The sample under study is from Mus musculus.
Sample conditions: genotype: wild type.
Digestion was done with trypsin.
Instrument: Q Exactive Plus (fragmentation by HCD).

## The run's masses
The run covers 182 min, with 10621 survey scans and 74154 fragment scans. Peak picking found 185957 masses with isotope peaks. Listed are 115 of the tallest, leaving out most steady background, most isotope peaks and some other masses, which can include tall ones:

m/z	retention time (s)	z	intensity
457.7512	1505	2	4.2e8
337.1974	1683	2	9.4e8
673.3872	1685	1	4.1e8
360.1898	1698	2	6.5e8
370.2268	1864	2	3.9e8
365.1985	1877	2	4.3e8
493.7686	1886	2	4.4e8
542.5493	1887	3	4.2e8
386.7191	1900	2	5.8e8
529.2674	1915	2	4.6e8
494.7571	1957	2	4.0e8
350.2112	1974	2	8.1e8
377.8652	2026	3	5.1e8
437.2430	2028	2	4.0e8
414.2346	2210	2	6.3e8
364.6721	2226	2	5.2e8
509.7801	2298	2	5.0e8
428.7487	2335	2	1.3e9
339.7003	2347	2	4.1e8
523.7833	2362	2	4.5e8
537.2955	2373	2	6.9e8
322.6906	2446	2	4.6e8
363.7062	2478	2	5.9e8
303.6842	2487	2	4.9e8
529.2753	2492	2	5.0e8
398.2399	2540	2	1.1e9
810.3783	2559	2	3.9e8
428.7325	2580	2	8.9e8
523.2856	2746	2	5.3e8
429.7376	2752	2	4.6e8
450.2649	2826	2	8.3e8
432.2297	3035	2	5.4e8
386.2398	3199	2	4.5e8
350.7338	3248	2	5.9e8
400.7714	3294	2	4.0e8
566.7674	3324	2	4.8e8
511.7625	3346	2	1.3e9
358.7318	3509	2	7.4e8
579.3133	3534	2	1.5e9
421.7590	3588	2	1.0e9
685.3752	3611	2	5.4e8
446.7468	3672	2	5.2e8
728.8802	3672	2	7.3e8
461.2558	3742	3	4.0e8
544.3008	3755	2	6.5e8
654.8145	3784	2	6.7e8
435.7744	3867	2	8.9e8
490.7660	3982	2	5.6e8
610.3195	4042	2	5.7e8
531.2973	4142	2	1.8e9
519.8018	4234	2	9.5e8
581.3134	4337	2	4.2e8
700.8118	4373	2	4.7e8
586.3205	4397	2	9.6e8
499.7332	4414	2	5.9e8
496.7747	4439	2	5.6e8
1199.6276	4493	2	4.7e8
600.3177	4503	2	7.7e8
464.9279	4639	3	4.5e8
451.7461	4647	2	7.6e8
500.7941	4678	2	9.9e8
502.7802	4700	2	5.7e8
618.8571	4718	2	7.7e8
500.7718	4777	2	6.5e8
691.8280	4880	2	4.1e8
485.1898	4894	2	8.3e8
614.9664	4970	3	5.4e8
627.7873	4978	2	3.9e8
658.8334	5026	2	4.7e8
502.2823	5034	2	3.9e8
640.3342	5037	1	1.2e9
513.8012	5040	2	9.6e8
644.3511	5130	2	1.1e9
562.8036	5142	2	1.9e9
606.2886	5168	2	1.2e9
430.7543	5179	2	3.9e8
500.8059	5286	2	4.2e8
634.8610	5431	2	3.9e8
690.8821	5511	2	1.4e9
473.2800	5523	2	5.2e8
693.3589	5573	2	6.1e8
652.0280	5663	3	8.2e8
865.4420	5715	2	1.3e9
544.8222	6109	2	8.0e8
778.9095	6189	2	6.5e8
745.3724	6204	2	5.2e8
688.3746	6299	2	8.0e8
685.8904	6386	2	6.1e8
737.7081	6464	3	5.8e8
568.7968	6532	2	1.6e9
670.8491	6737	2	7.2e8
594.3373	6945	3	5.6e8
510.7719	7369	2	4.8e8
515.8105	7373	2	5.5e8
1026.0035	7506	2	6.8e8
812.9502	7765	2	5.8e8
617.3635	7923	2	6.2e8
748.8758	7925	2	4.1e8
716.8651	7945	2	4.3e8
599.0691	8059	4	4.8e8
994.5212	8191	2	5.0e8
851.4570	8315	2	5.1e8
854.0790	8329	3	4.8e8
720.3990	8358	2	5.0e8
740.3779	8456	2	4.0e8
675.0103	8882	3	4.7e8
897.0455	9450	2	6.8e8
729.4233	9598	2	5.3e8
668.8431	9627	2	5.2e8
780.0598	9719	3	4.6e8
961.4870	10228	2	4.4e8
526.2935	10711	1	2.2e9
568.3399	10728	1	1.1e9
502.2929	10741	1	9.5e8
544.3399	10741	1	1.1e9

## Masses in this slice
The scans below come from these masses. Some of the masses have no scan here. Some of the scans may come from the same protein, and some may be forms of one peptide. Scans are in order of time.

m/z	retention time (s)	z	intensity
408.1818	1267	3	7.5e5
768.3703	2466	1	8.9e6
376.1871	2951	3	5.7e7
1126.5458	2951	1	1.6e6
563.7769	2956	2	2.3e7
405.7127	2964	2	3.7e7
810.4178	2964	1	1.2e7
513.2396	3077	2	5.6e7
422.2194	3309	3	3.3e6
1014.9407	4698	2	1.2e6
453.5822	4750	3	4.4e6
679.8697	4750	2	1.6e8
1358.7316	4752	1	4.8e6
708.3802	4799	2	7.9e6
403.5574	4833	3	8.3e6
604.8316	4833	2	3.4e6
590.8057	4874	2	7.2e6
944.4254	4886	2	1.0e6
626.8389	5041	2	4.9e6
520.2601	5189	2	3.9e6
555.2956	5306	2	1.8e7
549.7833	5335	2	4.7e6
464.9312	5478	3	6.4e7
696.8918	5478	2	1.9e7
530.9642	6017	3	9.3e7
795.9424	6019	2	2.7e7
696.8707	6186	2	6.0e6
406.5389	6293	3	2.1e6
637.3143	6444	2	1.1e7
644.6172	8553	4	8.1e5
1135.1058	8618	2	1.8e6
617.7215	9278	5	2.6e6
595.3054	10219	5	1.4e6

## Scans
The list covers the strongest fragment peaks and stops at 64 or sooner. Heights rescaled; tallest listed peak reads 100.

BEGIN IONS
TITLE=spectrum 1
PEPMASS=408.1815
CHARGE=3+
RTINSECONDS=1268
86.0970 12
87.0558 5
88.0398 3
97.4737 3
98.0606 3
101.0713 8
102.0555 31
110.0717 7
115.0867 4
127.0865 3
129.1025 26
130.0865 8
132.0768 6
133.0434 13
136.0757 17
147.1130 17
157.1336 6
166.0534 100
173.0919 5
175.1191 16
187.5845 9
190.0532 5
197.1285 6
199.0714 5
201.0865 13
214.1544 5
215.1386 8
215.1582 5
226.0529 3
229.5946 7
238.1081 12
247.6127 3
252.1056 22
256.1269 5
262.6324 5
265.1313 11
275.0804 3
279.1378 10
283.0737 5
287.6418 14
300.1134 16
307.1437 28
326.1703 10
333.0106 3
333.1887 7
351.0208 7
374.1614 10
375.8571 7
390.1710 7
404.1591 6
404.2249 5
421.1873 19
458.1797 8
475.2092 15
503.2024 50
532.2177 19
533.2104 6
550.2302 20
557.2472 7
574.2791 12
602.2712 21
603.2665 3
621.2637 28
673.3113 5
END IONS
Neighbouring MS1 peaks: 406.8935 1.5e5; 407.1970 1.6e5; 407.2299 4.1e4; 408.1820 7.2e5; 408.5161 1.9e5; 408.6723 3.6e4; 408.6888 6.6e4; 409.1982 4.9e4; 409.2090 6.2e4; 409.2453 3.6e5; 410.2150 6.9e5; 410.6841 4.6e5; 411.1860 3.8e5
What each peak is: 147.11 y(1) | 307.14 y(2) | 421.19 y(3) | 550.23 y(4) | 621.26 y(5) | 374.16 b(2) | 187.58 b(2)^2 | 503.20 b(3) | 252.11 b(3)^2 | 602.27 b(4) | 673.31 b(5) | 129.10 y(1)-18 | 130.09 y(1)-17 | 404.16 y(3)-17 | 532.22 y(4)-18 | 475.21 a(3) | 574.28 a(4) | 87.06 imm. N | 102.06 imm. E | 133.04 imm. C(cam)
Proposed peptide: [Carbamidomethyl]-C[Carbamidomethyl]REVAENC[Carbamidomethyl]K [75%] or none of these [25%]

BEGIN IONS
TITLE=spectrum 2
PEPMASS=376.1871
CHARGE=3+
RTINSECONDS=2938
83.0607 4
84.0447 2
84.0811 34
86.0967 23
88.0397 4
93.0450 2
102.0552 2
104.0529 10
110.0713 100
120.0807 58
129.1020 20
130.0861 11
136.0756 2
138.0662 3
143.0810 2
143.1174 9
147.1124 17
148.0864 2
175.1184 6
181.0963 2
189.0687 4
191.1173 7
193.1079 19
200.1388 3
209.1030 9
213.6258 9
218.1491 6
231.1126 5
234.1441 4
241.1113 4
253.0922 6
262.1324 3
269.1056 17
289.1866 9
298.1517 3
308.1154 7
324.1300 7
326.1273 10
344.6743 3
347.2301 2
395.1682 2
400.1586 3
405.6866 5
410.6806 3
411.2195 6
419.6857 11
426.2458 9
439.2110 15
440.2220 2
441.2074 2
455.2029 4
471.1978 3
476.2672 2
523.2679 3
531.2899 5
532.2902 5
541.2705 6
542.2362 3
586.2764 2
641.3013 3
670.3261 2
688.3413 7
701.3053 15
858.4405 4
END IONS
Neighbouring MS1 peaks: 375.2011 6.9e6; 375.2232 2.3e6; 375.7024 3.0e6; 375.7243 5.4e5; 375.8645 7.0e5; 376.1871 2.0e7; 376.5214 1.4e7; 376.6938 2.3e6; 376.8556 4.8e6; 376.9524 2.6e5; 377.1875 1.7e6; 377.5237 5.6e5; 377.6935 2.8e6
What each peak is: 147.11 y(1) | 218.15 y(2) | 289.19 y(3) | 426.25 y(4) | 213.63 y(4)^2 | 541.27 y(5) | 688.34 y(6) | 344.67 y(6)^2 | 858.44 y(8) | 269.11 b(2) | 326.13 b(3) | 439.21 b(4) | 586.28 b(5) | 701.31 b(6) | 419.69 b(7)^2 | 455.20 b(8)^2 | 129.10 y(1)-18 | 130.09 y(1)-17 | 200.14 y(2)-18 | 262.13 y(5)-18^2 | 670.33 y(6)-18 | 308.12 b(3)-18 | 410.68 b(7)-18^2 | 241.11 a(2) | 143.08 AA internal | 189.07 MG internal | 209.10 HA internal | 253.09 DH internal | 324.13 DHA internal | 395.17 DHAA internal | 400.16 FDH internal | 471.20 FDHA internal | 84.08 imm. K-17 | 86.10 imm. L/I | 88.04 imm. D | 104.05 imm. M | 110.07 imm. H | 120.08 imm. F
Proposed peptide: HMGLFDHAAK [99%]

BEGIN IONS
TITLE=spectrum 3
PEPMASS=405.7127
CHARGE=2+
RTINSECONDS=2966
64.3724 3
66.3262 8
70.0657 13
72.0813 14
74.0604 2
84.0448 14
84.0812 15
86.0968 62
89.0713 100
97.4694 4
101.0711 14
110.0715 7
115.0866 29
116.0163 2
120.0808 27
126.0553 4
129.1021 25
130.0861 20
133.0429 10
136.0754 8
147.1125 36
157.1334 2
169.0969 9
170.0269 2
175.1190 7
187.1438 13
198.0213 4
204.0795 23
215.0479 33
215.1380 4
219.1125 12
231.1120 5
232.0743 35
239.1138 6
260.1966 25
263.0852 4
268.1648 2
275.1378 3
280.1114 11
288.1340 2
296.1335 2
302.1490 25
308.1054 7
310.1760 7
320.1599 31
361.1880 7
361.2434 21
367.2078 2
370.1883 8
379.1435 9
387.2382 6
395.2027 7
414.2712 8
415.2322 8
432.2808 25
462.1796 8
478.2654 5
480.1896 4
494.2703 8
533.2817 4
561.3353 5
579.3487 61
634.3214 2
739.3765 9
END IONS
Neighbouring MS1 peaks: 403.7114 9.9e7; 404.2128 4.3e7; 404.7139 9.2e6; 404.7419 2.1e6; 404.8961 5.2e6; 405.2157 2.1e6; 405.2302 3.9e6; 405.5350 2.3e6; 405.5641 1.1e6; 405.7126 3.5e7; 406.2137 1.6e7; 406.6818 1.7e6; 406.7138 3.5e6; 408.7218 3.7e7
What each peak is: 147.11 y(1) | 260.20 y(2) | 361.24 y(3) | 432.28 y(4) | 579.35 y(5) | 739.38 y(6) | 232.07 b(2) | 379.14 b(3) | 129.10 y(1)-18 | 130.09 y(1)-17 | 414.27 y(4)-18 | 561.34 y(5)-18 | 361.19 y(6)-18^2 | 204.08 a(2) | 187.14 TI-28 internal | 215.14 TI internal | 219.11 FA internal | 280.11 C[Carbamidomethyl]F-28 internal | 302.15 FAT-18 internal | 308.11 C[Carbamidomethyl]F internal | 320.16 FAT internal | 480.19 C[Carbamidomethyl]FAT internal | 74.06 imm. T | 84.08 imm. K-17 | 86.10 imm. L/I | 120.08 imm. F | 133.04 imm. C(cam)
Proposed peptide: AC[Carbamidomethyl]FATIK [99%]

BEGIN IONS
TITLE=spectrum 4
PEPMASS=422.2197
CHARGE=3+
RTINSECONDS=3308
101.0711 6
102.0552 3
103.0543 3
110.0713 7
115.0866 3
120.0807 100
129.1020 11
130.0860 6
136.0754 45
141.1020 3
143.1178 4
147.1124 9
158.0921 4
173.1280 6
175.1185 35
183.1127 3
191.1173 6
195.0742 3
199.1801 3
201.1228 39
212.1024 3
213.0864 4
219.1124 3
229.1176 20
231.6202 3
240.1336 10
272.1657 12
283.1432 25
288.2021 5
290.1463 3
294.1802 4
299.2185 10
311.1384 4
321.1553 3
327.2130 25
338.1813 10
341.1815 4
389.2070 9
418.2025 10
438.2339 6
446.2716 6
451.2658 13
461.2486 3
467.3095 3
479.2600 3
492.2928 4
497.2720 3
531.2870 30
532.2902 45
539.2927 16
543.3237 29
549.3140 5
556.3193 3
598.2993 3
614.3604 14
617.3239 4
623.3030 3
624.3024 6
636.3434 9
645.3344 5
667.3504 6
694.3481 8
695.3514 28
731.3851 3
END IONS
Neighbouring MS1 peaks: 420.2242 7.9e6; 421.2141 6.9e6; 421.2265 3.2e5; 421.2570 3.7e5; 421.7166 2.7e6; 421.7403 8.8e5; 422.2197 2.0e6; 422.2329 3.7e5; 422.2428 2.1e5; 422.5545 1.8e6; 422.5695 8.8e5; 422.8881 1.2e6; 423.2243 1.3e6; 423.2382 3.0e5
What each peak is: 175.12 y(1) | 338.18 y(2) | 451.27 y(3) | 598.30 y(4) | 327.21 b(3) | 539.29 b(5) | 667.35 b(6) | 158.09 y(1)-17 | 321.16 y(2)-17 | 299.22 a(3) | 101.07 imm. Q | 136.08 imm. Y
Proposed peptide: RGLPDQM[Oxidation]LYR [99%]

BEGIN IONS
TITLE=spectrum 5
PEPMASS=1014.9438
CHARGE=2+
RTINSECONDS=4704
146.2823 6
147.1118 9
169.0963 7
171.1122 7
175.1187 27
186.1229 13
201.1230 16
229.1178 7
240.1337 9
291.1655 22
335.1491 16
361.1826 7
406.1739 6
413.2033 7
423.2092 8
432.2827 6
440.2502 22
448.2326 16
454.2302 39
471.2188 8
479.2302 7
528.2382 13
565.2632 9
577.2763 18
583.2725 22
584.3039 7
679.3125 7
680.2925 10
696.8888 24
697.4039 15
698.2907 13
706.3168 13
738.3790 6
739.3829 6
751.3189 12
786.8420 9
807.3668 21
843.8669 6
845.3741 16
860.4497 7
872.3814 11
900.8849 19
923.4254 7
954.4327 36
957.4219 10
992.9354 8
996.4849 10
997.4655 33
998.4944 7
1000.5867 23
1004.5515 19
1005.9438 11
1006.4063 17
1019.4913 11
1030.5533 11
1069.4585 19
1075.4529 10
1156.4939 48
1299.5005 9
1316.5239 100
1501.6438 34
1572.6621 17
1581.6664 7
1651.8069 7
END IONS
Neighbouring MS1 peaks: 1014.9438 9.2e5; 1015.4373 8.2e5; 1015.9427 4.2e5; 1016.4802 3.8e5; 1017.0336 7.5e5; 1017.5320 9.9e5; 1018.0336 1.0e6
What each peak is: 175.12 y(1) | 335.15 y(2) | 448.23 y(3) | 577.28 y(4) | 706.32 y(5) | 807.37 y(6) | 954.43 y(7) | 1069.46 y(8) | 1156.49 y(9) | 1316.52 y(10) | 1501.64 y(11) | 751.32 y(11)^2 | 1572.66 y(12) | 786.84 y(12)^2 | 843.87 y(13)^2 | 872.38 y(14)^2 | 900.88 y(15)^2 | 957.42 y(16)^2 | 229.12 b(2) | 528.24 b(6) | 1075.45 b(10) | 1299.50 y(10)-17 | 201.12 a(2) | 1005.94 parent-18^2 | 171.11 LG internal
Proposed peptide: DLGGNAK[Carbamidomethyl]C[Carbamidomethyl]SDFTEEIC[Carbamidomethyl]R [90%]

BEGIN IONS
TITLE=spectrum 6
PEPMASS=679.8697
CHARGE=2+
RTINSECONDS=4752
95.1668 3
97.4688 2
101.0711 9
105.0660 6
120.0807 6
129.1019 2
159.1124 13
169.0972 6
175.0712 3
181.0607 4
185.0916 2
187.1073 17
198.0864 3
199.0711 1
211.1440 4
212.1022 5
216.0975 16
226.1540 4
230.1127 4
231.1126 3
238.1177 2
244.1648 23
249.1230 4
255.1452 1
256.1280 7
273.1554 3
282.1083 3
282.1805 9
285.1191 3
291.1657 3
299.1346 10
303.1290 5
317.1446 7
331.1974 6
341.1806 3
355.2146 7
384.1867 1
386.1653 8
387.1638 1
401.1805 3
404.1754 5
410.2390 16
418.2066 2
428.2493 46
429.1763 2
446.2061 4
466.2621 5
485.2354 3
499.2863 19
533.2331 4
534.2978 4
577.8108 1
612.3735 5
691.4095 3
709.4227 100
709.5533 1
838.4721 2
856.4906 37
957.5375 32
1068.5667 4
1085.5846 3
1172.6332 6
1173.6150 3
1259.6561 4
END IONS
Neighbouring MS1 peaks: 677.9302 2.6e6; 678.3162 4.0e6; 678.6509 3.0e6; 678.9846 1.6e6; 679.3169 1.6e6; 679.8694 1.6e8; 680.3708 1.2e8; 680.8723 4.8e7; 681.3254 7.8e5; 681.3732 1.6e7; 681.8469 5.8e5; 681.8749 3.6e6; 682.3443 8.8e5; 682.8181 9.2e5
What each peak is: 244.16 y(2) | 331.20 y(3) | 428.25 y(4) | 499.29 y(5) | 612.37 y(6) | 709.42 y(7) | 355.21 y(7)^2 | 856.49 y(8) | 957.54 y(9) | 1172.63 y(11) | 1259.66 y(12) | 187.11 b(2) | 129.10 y(1)-18 | 226.15 y(2)-18 | 410.24 y(4)-18 | 691.41 y(7)-18 | 838.47 y(8)-18 | 1068.57 y(10)-17 | 534.30 y(10)-18^2 | 577.81 y(11)-18^2 | 169.10 b(2)-18 | 256.13 b(3)-18 | 384.19 b(4)-18 | 485.24 b(5)-18 | 159.11 a(2) | 175.07 SS internal | 185.09 PS internal | 198.09 SQ-18 internal | 211.14 PL internal | 212.10 QT-18 internal | 216.10 SQ internal | 230.11 QT internal | 231.11 TF-18 internal | 249.12 TF internal | 282.18 PLA internal | 285.12 SSQ-18 internal | 299.13 SQT-18 internal | 303.13 SSQ internal | 317.14 SQT internal | 404.18 SSQT internal | 466.26 PLAPS internal | 101.07 imm. Q | 120.08 imm. F
Proposed peptide: VSSQTFPLAPSPK [99%]

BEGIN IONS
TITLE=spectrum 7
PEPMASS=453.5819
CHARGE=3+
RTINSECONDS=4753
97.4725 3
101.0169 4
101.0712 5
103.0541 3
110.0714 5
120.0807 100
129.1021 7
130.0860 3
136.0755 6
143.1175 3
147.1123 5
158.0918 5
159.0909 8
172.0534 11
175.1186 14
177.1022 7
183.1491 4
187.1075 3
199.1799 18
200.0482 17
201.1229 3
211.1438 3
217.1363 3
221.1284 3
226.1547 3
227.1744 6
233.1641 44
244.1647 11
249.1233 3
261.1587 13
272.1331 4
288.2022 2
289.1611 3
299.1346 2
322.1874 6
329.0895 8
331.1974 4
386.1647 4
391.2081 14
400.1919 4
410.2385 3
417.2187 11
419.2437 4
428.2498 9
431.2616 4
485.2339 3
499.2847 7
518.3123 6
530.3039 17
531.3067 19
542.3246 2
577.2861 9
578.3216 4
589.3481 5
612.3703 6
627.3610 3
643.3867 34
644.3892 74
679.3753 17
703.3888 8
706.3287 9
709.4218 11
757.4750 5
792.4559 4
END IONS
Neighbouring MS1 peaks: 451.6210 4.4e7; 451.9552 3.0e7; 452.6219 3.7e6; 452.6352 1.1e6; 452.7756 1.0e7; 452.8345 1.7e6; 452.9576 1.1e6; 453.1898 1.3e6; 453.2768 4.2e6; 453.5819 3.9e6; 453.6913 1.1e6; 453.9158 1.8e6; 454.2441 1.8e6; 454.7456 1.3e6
The same neutral mass as scan 6, at another charge and at about the same time. Shared peaks include that scan's b(2), y(2), y(3), y(4), y(5), y(6) and y(7).
What each peak is: 147.11 y(1) | 244.16 y(2) | 331.20 y(3) | 428.25 y(4) | 499.28 y(5) | 612.37 y(6) | 709.42 y(7) | 187.11 b(2) | 129.10 y(1)-18 | 130.09 y(1)-17 | 226.15 y(2)-18 | 410.24 y(4)-18 | 485.23 b(5)-18 | 101.07 imm. Q | 120.08 imm. F
Proposed peptide: VSSQTFPLAPSPK [99%]

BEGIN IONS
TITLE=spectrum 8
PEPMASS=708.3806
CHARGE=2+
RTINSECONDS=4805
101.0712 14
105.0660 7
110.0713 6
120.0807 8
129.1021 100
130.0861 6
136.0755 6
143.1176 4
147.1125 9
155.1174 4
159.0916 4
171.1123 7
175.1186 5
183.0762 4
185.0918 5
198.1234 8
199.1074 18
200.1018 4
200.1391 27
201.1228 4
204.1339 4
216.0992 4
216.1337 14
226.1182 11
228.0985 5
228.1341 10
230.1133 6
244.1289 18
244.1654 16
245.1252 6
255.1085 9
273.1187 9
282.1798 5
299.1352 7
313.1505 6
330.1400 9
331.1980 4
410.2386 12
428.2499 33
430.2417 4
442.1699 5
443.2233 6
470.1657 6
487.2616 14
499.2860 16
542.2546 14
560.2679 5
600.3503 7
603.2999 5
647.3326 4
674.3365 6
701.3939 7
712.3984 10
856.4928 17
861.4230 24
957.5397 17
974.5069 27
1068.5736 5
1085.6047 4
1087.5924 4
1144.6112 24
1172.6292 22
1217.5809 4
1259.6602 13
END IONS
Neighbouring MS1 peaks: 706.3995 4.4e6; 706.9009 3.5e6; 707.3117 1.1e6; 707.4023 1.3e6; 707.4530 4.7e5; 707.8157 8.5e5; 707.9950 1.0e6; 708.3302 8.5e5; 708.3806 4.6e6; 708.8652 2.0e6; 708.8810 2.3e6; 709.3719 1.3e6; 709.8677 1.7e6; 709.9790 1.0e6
Compared with scan 6, this peptide measures about 57.02 Da heavier. Recurring here: that scan's y(2), y(3), y(4), y(5), y(8), y(9), y(11) and y(12). Moved by the same mass: scan 6's b(2) to 244.13.
What each peak is: 147.11 y(1) | 244.17 y(2) | 331.20 y(3) | 428.25 y(4) | 499.29 y(5) | 856.49 y(8) | 957.54 y(9) | 1085.60 y(10) | 1172.63 y(11) | 1259.66 y(12) | 244.13 b(2) | 560.27 b(5) | 130.09 y(1)-17 | 410.24 y(4)-18 | 1068.57 y(10)-17 | 226.12 b(2)-18 | 313.15 b(3)-18 | 542.25 b(5)-18 | 129.10 a(1) | 216.13 a(2) | 185.09 PS internal | 216.10 SQ internal | 230.11 QT internal | 282.18 PLA internal | 101.07 imm. Q | 120.08 imm. F
Proposed peptide: [Carbamidomethyl]-VSSQTFPLAPSPK [85%] or none of these [15%]

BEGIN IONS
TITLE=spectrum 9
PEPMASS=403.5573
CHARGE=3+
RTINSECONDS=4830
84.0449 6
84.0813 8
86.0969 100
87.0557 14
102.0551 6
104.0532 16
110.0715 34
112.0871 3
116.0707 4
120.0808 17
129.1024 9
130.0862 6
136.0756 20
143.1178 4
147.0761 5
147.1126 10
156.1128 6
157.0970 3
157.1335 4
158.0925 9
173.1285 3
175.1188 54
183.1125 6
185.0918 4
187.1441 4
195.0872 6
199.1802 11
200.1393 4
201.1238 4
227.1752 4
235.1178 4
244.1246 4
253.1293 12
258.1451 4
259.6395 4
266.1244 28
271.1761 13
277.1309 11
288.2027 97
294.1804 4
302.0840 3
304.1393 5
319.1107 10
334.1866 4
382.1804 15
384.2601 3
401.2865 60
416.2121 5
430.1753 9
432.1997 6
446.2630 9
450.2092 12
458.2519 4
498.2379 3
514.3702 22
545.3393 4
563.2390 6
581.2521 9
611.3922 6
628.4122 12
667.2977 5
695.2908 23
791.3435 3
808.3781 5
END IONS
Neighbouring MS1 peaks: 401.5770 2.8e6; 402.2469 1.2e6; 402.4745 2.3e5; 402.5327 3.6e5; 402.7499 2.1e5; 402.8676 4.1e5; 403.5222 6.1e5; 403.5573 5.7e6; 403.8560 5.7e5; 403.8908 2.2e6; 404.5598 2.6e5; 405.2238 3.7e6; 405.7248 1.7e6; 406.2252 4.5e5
What each peak is: 175.12 y(1) | 288.20 y(2) | 401.29 y(3) | 514.37 y(4) | 628.41 y(5) | 266.12 b(3) | 450.21 b(5) | 581.25 b(6) | 695.29 b(7) | 808.38 b(8) | 158.09 y(1)-17 | 271.18 y(2)-17 | 384.26 y(3)-17 | 611.39 y(5)-17 | 432.20 b(5)-18 | 563.24 b(6)-18 | 791.34 b(8)-17 | 667.30 a(7) | 157.10 PS-28 internal | 185.09 PS internal | 195.09 GH internal | 199.18 LL-28 internal | 227.18 LL internal | 235.12 HP internal | 430.18 PSMN internal | 86.10 imm. L/I | 87.06 imm. N | 104.05 imm. M | 110.07 imm. H | 112.09 imm. R-17
Proposed peptide: AGHPSMNLLLR [99%]

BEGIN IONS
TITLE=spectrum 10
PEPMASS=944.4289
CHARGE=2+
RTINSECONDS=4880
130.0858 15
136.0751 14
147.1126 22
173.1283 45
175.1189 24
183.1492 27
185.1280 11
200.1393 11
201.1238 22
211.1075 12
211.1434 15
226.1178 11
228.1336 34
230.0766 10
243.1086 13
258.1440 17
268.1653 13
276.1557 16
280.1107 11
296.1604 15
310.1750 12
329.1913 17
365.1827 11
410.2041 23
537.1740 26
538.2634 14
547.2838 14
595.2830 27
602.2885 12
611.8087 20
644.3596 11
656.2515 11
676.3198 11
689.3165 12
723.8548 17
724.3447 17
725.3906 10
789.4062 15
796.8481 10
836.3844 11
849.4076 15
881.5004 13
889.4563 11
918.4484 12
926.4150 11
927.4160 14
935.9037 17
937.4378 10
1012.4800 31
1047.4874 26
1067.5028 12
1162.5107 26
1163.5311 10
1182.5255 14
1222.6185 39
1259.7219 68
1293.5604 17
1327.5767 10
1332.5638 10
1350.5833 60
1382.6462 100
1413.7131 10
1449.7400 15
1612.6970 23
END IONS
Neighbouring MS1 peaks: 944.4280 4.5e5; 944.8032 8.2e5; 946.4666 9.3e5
What each peak is: none made
Proposed peptide: no reliable match

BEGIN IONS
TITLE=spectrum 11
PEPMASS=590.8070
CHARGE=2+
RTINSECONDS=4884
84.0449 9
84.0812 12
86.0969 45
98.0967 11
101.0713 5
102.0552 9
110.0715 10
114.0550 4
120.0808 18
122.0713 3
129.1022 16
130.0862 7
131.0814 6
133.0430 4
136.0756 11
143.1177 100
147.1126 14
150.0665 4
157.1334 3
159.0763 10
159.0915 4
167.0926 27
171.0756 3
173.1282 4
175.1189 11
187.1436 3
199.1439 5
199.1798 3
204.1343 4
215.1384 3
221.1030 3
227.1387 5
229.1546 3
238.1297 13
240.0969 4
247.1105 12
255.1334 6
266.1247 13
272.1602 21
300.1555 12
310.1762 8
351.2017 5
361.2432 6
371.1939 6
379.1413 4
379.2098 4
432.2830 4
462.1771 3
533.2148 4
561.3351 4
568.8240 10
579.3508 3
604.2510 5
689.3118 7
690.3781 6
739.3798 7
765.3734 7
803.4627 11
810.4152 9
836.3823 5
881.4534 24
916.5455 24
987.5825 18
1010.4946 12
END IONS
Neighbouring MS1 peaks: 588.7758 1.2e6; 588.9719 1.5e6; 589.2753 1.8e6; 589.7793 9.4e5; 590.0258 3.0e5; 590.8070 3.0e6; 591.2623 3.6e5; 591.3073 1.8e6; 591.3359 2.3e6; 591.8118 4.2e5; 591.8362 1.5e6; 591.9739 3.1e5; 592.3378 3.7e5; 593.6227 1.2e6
Against scan 3, this peptide measures about 370.19 Da heavier. The peaks in common include that scan's y(1), y(3), y(4), y(5) and y(6).
What each peak is: 147.11 y(1) | 361.24 y(3) | 432.28 y(4) | 579.35 y(5) | 739.38 y(6) | 810.42 y(7) | 881.45 y(8) | 1010.49 y(9) | 300.16 b(2) | 371.19 b(3) | 129.10 y(1)-18 | 130.09 y(1)-17 | 561.34 y(5)-18 | 143.12 a(1) | 272.16 a(2) | 187.14 TI-28 internal | 215.14 TI internal | 379.14 AC[Carbamidomethyl]F internal | 84.04 imm. E-18 | 84.08 imm. K-17 | 86.10 imm. L/I | 102.06 imm. E | 120.08 imm. F | 133.04 imm. C(cam)
Proposed peptide: [Carbamidomethyl]-IEAAC[Carbamidomethyl]FATIK [85%] or none of these [15%]

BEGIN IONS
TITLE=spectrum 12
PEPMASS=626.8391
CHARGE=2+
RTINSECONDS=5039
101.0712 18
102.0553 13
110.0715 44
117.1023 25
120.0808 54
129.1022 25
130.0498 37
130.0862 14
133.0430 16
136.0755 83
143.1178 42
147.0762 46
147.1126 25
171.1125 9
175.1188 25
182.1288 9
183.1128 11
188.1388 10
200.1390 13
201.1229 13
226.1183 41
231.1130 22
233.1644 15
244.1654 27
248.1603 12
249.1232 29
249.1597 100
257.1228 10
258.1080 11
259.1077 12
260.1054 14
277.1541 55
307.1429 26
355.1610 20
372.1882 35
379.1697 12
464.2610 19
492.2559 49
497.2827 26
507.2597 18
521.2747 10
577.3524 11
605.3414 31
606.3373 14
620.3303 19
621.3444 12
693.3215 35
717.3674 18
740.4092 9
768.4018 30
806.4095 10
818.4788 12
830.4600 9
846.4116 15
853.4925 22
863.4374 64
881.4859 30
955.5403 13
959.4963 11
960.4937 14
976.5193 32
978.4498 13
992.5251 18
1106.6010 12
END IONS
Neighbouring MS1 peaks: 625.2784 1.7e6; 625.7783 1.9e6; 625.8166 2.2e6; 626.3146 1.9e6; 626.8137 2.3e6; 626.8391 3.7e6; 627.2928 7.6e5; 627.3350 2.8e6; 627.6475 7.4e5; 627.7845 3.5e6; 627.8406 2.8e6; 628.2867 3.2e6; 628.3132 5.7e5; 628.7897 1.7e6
What each peak is: 147.08 y(1) | 372.19 y(3) | 863.44 y(7) | 976.52 y(8) | 277.15 b(2) | 768.40 b(6) | 881.49 b(7) | 1106.60 b(9) | 130.05 y(1)-17 | 257.12 y(2)-18 | 258.11 y(2)-17 | 355.16 y(3)-17 | 846.41 y(7)-17 | 959.50 y(8)-17 | 249.16 a(2) | 740.41 a(6) | 853.49 a(7) | 183.11 SL-18 internal | 201.12 SL internal | 226.12 PQ internal | 379.17 PH[Carbamidomethyl]S internal | 492.26 LPH[Carbamidomethyl]S internal | 717.37 PH[Carbamidomethyl]SLPQ internal | 101.07 imm. Q | 110.07 imm. H | 136.08 imm. Y
Proposed peptide: IYLPH[Carbamidomethyl]SLPQQ [70%] or none of these [30%]

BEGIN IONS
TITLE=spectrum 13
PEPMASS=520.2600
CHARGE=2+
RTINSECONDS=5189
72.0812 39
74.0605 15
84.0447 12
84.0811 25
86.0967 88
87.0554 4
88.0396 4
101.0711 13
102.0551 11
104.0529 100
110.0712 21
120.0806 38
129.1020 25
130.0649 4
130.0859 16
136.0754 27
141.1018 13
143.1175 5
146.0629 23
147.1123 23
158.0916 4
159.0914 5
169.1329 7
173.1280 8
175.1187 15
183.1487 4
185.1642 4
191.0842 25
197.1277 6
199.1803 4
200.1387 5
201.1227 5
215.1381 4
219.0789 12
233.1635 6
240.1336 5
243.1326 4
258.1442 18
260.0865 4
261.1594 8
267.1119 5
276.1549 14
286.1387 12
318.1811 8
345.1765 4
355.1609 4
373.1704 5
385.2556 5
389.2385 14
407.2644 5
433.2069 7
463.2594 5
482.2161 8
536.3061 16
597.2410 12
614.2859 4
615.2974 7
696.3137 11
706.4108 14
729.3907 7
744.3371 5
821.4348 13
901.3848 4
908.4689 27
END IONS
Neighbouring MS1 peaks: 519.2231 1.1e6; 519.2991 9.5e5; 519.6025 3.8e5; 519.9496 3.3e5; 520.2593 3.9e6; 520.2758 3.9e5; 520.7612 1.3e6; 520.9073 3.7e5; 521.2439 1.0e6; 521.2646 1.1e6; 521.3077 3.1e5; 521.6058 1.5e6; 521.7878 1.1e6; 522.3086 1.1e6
What each peak is: 147.11 y(1) | 276.15 y(2) | 389.24 y(3) | 536.31 y(4) | 706.41 y(6) | 821.43 y(7) | 908.47 y(8) | 219.08 b(2) | 129.10 y(1)-18 | 130.09 y(1)-17 | 258.14 y(2)-18 | 191.08 a(2) | 215.14 LQ[Deamidated]-28 internal | 233.16 LF-28 internal | 243.13 LQ[Deamidated] internal | 260.09 SDG internal | 261.16 LF internal | 286.14 DGL internal | 318.18 GLF internal | 373.17 SDGL internal | 433.21 DGLF internal | 84.08 imm. K-17 | 86.10 imm. L/I | 88.04 imm. D | 104.05 imm. M | 120.08 imm. F
Proposed peptide: MSDGLFLQ[Deamidated]K [99%]

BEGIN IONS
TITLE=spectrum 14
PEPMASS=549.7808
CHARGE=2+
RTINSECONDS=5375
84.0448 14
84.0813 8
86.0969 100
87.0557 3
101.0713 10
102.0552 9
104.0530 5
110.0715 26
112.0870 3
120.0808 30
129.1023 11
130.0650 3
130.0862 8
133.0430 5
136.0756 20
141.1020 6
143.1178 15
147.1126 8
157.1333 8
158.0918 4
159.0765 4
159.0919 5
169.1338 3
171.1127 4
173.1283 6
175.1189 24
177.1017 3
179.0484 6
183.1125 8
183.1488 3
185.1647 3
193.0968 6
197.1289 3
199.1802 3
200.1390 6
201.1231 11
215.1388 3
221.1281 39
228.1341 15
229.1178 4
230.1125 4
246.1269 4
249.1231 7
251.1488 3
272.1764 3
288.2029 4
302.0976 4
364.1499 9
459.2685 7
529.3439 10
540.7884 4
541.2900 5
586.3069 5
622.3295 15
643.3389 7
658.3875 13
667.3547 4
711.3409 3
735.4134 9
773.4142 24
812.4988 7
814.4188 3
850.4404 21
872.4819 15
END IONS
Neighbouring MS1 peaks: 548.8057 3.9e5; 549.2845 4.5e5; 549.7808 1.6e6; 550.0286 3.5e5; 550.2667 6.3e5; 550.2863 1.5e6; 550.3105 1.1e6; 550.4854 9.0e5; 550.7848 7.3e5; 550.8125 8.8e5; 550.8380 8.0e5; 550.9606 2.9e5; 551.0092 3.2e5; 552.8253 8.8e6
What each peak is: 175.12 y(1) | 459.27 y(4) | 622.33 y(5) | 735.41 y(6) | 850.44 y(7) | 249.12 b(2) | 364.15 b(3) | 711.34 b(6) | 158.09 y(1)-17 | 221.13 a(2) | 201.12 DL-28 internal | 229.12 DL internal | 86.10 imm. L/I | 87.06 imm. N | 112.09 imm. R-17 | 120.08 imm. F | 136.08 imm. Y
Proposed peptide: TFDLYANVR [99%]

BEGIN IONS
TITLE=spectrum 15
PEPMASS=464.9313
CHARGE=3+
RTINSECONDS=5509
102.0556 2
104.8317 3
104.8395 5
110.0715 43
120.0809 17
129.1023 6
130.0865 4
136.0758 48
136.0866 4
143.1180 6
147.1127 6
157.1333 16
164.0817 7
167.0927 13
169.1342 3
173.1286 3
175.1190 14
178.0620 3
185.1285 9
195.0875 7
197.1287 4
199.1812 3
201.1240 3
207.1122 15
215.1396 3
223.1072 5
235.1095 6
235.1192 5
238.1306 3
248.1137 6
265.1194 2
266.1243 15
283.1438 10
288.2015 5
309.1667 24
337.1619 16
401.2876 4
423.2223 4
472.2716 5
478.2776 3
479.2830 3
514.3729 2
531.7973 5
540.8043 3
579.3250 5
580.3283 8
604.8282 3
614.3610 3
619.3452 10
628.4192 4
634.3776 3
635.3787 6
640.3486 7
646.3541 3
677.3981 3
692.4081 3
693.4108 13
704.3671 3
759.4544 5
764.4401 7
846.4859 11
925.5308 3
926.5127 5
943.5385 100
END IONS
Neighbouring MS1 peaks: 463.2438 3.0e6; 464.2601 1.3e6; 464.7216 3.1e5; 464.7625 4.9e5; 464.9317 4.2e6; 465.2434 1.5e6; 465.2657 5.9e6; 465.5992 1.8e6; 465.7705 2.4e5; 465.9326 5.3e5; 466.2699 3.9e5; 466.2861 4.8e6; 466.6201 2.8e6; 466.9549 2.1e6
Against scan 9, the neutral mass is about 184.12 Da heavier. The peaks in common include scan 9's y(1), y(2), y(3), y(4) and y(5).
What each peak is: 175.12 y(1) | 288.20 y(2) | 401.29 y(3) | 514.37 y(4) | 628.42 y(5) | 759.45 y(6) | 846.49 y(7) | 943.54 y(8) | 472.27 y(8)^2 | 540.80 y(9)^2 | 604.83 y(11)^2 | 640.35 y(12)^2 | 185.13 b(2) | 925.53 y(8)-18 | 926.51 y(8)-17 | 531.80 y(9)-18^2 | 157.13 a(2) | 167.09 GH-28 internal | 195.09 GH internal | 235.12 HP internal | 266.12 AGH internal | 337.16 AAGH internal | 110.07 imm. H
Proposed peptide: IAAGHPSMNLLLR [99%]

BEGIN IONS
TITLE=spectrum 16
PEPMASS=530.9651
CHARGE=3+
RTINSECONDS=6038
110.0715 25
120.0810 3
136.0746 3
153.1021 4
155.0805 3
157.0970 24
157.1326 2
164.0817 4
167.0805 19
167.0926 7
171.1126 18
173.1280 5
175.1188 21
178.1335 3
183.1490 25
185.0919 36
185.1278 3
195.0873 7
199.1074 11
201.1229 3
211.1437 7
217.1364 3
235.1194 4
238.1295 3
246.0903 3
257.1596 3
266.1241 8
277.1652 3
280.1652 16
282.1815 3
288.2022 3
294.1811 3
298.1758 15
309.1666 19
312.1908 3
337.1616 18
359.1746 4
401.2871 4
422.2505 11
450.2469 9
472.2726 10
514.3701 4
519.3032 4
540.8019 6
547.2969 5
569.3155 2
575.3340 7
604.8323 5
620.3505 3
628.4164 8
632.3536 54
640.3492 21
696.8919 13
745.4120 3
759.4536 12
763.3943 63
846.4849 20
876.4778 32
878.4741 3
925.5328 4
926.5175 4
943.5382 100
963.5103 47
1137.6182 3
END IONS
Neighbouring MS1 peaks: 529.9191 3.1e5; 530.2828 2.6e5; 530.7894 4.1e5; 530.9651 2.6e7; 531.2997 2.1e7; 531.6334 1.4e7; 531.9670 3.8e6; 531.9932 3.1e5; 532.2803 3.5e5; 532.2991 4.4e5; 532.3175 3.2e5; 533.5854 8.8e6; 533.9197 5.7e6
Compared with scan 15, this peptide measures about 198.10 Da heavier. The peaks in common include that scan's y(5), y(6), y(7), y(8), y(8)^2, y(9)^2, y(11)^2 and y(12)^2.
What each peak is: 175.12 y(1) | 288.20 y(2) | 401.29 y(3) | 514.37 y(4) | 628.42 y(5) | 759.45 y(6) | 846.48 y(7) | 943.54 y(8) | 472.27 y(8)^2 | 540.80 y(9)^2 | 1137.62 y(10) | 569.32 y(10)^2 | 604.83 y(11)^2 | 640.35 y(12)^2 | 696.89 y(13)^2 | 199.11 b(2) | 312.19 b(3) | 925.53 y(8)-18 | 926.52 y(8)-17 | 294.18 b(3)-18 | 171.11 a(2) | 266.12 AGH internal | 282.18 PIA internal | 337.16 AAGH internal | 359.17 MNL internal | 547.30 PIAAGH internal | 110.07 imm. H
Proposed peptide: TPIAAGHPSMNLLLR [99%]

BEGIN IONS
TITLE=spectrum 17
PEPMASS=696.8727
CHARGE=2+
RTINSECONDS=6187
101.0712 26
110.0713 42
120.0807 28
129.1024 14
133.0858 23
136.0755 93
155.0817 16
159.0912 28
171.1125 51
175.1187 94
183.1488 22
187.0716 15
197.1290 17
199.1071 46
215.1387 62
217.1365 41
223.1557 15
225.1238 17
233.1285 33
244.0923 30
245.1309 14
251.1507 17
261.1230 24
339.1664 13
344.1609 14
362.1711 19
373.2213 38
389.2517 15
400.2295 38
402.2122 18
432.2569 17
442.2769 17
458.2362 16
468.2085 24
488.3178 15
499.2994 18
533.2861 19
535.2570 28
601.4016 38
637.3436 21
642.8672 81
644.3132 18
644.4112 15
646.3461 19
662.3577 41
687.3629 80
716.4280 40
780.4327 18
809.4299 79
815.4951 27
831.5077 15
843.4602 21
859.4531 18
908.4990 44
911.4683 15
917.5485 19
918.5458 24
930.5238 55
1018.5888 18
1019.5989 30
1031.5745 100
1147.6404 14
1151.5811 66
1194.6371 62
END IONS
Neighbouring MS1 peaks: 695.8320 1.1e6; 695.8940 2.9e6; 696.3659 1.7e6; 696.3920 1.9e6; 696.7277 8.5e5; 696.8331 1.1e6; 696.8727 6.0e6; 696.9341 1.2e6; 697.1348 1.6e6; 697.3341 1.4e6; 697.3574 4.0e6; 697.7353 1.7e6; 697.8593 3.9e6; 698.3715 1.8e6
What each peak is: 175.12 y(1) | 389.25 y(3) | 488.32 y(4) | 601.40 y(5) | 716.43 y(6) | 815.50 y(7) | 930.52 y(8) | 1031.57 y(9) | 1194.64 y(10) | 646.35 y(11)^2 | 199.11 b(2) | 362.17 b(3) | 637.34 y(11)-18^2 | 344.16 b(3)-18 | 171.11 a(2) | 136.08 imm. Y
Proposed peptide: TPYTDVN[Deamidated]IVTIR [99%]

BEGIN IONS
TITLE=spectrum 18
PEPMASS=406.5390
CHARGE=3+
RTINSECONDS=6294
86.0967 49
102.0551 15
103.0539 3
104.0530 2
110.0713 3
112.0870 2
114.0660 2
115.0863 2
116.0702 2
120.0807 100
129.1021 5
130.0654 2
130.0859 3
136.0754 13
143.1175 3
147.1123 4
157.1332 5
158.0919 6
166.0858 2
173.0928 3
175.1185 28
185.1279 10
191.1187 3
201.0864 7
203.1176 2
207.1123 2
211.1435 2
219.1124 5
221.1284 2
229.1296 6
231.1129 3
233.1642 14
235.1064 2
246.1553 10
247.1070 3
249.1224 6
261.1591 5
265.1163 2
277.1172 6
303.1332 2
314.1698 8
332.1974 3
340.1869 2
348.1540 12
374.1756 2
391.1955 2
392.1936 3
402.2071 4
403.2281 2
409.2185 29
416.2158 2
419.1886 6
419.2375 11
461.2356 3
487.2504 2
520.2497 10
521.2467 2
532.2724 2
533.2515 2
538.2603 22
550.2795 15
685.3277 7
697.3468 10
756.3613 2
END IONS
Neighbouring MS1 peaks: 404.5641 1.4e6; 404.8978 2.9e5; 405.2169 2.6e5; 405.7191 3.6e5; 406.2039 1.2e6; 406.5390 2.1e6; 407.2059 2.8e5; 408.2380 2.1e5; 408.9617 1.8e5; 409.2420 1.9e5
What each peak is: 175.12 y(1) | 246.16 y(2) | 409.22 y(3) | 538.26 y(4) | 685.33 y(5) | 756.36 y(6) | 185.13 b(2) | 314.17 b(3) | 461.24 b(4) | 532.27 b(5) | 158.09 y(1)-17 | 229.13 y(2)-17 | 392.19 y(3)-17 | 520.25 y(4)-18 | 157.13 a(2) | 173.09 AE-28 internal | 191.12 FA-28 internal | 201.09 AE internal | 207.11 YA-28 internal | 219.11 FA internal | 235.11 YA internal | 249.12 EF-28 internal | 277.12 EF internal | 348.15 AEF internal | 419.19 AEFA internal | 86.10 imm. L/I | 102.06 imm. E | 112.09 imm. R-17 | 120.08 imm. F | 136.08 imm. Y
Proposed peptide: IAEFAFEYAR selected as M+1 [99%]

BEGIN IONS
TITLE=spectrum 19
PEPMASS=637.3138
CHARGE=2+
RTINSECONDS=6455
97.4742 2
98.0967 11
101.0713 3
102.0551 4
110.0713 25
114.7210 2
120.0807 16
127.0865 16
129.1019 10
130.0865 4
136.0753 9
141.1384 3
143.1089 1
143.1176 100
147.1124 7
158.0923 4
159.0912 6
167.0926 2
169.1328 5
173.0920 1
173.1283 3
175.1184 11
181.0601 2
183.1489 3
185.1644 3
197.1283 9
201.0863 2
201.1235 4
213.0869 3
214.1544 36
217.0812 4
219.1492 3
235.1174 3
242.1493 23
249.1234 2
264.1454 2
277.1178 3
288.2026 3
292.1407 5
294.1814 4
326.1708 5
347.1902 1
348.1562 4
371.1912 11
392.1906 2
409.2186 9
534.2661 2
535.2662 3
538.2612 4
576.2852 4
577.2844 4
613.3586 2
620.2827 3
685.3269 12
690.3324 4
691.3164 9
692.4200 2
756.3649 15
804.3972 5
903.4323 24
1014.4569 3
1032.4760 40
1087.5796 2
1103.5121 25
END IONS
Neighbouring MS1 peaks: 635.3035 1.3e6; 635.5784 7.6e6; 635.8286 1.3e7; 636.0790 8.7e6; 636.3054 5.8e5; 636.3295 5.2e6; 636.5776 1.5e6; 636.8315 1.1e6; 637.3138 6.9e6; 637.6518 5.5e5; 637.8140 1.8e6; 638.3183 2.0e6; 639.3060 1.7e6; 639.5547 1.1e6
What each peak is: 175.12 y(1) | 409.22 y(3) | 538.26 y(4) | 685.33 y(5) | 756.36 y(6) | 903.43 y(7) | 1032.48 y(8) | 1103.51 y(9) | 242.15 b(2) | 371.19 b(3) | 158.09 y(1)-17 | 392.19 y(3)-17 | 1014.46 y(8)-18 | 143.12 a(1) | 214.15 a(2) | 173.09 AE-28 internal | 201.09 AE internal | 249.12 EF-28 internal | 277.12 EF internal | 348.16 AEF internal | 102.06 imm. E | 120.08 imm. F | 136.08 imm. Y
Proposed peptide: [Carbamidomethyl]-IAEFAFEYAR [85%] or none of these [15%]

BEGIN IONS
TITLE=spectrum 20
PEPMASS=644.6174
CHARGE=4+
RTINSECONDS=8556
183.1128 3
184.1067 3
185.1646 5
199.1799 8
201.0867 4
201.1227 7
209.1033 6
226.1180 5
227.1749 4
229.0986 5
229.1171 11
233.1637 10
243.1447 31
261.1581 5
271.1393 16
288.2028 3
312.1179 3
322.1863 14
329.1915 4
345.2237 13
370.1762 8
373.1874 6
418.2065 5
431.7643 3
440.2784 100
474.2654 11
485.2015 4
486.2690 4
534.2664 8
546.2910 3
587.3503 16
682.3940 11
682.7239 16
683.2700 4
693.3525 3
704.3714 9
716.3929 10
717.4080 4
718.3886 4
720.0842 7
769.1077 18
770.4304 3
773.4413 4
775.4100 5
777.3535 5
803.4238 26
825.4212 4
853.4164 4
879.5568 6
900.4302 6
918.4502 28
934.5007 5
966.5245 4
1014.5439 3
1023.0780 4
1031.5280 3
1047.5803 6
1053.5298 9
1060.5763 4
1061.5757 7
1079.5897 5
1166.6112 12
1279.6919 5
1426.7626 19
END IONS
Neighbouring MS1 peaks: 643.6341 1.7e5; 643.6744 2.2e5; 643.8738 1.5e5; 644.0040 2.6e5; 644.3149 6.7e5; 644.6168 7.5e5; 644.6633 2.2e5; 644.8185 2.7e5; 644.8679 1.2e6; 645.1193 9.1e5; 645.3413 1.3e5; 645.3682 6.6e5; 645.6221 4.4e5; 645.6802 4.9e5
What each peak is: 329.19 y(3) | 879.56 y(8) | 440.28 y(8)^2 | 1023.08 y(19)^2 | 682.39 y(19)^3 | 720.08 y(20)^3 | 769.11 y(21)^3 | 271.14 b(2) | 418.21 b(3) | 431.76 y(8)-17^2 | 243.14 a(2) | 682.72 y(19)^3+i
Proposed peptide: [Carbamidomethyl]-NVFIIGATNRPDIIDPAILRPGR [35%] or none of these [65%]

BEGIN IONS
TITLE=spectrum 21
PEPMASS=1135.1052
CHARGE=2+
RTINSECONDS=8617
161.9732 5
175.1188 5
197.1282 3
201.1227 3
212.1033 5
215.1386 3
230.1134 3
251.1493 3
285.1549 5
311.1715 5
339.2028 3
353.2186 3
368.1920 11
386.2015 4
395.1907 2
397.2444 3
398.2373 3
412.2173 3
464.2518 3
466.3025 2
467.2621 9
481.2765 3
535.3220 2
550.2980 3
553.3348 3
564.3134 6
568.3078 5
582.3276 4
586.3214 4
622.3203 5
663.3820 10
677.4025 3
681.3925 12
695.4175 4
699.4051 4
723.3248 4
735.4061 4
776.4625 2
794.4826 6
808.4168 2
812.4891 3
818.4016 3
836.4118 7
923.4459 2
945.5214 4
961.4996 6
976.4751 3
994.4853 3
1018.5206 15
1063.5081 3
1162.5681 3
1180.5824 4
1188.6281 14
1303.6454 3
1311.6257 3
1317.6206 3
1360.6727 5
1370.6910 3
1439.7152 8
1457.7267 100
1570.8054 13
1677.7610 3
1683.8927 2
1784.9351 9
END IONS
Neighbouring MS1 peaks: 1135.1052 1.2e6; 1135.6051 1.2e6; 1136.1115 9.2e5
What each peak is: 464.25 y(4) | 622.32 y(6) | 735.41 y(7) | 961.50 y(9) | 1018.52 y(10) | 1188.63 y(12) | 1303.65 y(13) | 1360.67 y(14) | 1457.73 y(15) | 1570.81 y(16) | 1683.89 y(17) | 1784.94 y(18) | 285.15 b(3) | 386.20 b(4) | 586.32 b(6) | 699.41 b(7) | 812.49 b(8) | 1439.72 y(15)-18 | 368.19 b(4)-18 | 467.26 b(5)-18 | 568.31 b(6)-18 | 681.39 b(7)-18 | 794.48 b(8)-18 | 197.13 TL-18 internal | 201.12 TV internal | 212.10 QT-18 internal | 215.14 TL internal | 230.11 QT internal
Proposed peptide: GVQTVTLIPGDGIGPEISASVMK [99%]

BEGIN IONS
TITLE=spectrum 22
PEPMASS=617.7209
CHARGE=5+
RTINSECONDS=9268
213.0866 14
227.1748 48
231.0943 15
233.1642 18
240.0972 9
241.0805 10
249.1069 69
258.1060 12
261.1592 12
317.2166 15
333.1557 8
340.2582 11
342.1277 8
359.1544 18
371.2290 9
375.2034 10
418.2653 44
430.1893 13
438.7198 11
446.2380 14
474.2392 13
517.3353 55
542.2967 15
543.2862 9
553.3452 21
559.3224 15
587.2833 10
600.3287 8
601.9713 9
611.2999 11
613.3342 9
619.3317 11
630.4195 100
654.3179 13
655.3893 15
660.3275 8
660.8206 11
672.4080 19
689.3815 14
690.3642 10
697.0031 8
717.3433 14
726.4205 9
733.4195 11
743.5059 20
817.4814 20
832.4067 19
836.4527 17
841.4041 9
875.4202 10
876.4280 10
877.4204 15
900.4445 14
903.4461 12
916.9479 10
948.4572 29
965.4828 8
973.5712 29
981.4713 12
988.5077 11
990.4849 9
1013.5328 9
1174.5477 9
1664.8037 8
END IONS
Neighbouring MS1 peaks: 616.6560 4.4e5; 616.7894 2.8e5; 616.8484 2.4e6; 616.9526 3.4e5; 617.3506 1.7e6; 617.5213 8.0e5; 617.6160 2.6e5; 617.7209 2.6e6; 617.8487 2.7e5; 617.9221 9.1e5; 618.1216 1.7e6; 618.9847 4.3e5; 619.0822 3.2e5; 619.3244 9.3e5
What each peak is: none made
Proposed peptide: no peptide assigned

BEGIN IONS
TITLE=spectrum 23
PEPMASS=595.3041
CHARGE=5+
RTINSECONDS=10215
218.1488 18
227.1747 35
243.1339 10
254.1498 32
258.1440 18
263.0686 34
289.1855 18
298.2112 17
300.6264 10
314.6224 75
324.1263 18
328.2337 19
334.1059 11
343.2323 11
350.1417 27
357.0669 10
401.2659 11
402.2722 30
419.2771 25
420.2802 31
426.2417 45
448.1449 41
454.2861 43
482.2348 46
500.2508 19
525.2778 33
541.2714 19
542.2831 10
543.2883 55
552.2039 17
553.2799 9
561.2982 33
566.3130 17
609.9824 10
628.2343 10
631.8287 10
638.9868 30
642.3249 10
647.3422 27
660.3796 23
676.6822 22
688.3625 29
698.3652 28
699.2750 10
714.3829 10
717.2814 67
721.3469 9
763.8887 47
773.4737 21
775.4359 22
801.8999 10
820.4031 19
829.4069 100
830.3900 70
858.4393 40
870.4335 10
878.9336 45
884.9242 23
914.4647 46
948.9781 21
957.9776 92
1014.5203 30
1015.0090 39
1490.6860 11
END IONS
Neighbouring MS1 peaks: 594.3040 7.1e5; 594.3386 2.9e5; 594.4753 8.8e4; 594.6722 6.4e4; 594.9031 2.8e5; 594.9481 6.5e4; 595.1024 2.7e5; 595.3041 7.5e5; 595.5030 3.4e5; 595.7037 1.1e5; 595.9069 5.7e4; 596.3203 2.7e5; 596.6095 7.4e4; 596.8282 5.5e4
What each peak is: 218.15 y(2) | 289.19 y(3) | 426.24 y(4) | 541.27 y(5) | 858.44 y(8) | 698.37 y(12)^2 | 763.89 y(13)^2 | 829.41 y(14)^2 | 553.28 y(14)^3 | 878.93 y(15)^2 | 914.46 y(16)^2 | 609.98 y(16)^3 | 957.98 y(17)^2 | 638.99 y(17)^3 | 1014.52 y(18)^2 | 676.68 y(18)^3 | 714.38 y(19)^3 | 263.07 b(2) | 334.11 b(3) | 448.14 b(4) | 717.28 b(7) | 820.40 y(14)-18^2 | 870.43 y(15)-17^2 | 948.98 y(17)-18^2 | 628.23 b(6)-18 | 699.28 b(7)-18 | 227.17 LL internal | 258.14 SAV internal | 298.21 ALL internal
Proposed peptide: DM[Oxidation]ANPTALLLSAVMMLRHMGLFDHAAK selected as M+2 [99%]

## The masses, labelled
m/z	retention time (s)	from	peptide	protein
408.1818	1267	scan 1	[Carbamidomethyl]-C[Carbamidomethyl]REVAENC[Carbamidomethyl]K (uncertain)	Idh3a, if the peptide is right
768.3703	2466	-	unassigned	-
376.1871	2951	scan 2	HMGLFDHAAK	Idh3a
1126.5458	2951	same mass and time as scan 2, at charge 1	HMGLFDHAAK	Idh3a
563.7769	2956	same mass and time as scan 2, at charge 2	HMGLFDHAAK	Idh3a
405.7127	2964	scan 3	AC[Carbamidomethyl]FATIK	Idh3a
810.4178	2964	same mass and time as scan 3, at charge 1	AC[Carbamidomethyl]FATIK	Idh3a
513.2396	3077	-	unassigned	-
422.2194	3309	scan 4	RGLPDQM[Oxidation]LYR	Cox7a2l
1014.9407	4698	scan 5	DLGGNAK[Carbamidomethyl]C[Carbamidomethyl]SDFTEEIC[Carbamidomethyl]R	Idh3a
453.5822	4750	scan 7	VSSQTFPLAPSPK	Mtatp8
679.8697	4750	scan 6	VSSQTFPLAPSPK	Mtatp8
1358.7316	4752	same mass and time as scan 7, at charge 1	VSSQTFPLAPSPK	Mtatp8
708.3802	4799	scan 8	[Carbamidomethyl]-VSSQTFPLAPSPK	Mtatp8
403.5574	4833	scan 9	AGHPSMNLLLR	Idh3a
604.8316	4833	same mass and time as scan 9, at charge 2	AGHPSMNLLLR	Idh3a
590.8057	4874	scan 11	[Carbamidomethyl]-IEAAC[Carbamidomethyl]FATIK	Idh3a
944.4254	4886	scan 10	unassigned	-
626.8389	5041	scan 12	IYLPH[Carbamidomethyl]SLPQQ (uncertain)	Mtatp8, if the peptide is right
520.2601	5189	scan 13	MSDGLFLQ[Deamidated]K	Idh3a
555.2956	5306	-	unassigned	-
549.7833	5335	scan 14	TFDLYANVR	Idh3a
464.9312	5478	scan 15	IAAGHPSMNLLLR	Idh3a
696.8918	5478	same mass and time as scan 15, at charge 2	IAAGHPSMNLLLR	Idh3a
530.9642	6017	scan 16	TPIAAGHPSMNLLLR	Idh3a
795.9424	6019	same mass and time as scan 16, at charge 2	TPIAAGHPSMNLLLR	Idh3a
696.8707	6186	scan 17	TPYTDVN[Deamidated]IVTIR	Idh3a
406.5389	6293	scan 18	IAEFAFEYAR selected as M+1	Idh3a
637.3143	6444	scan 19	[Carbamidomethyl]-IAEFAFEYAR	Idh3a
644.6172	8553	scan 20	[Carbamidomethyl]-NVFIIGATNRPDIIDPAILRPGR (only a guess)	Vcp, if the peptide is right
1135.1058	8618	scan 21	GVQTVTLIPGDGIGPEISASVMK	Idh3a
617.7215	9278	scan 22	unassigned	-
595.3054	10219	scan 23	DM[Oxidation]ANPTALLLSAVMMLRHMGLFDHAAK selected as M+2	Idh3a

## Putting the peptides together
- Scans 2, 3, 5, 9, 11, 13, 14, 15, 16, 17, 18, 19, 21 and 23: 13 peptides of Isocitrate dehydrogenase [NAD] subunit alpha, mitochondrial (Idh3a, Q9D6R2). These scans cover residues 30-52, 101-115, 117-125, 135-146, 179-188, 206-214, 300-336 and 344-360 of its 366 residues. Scan 1 may belong here too.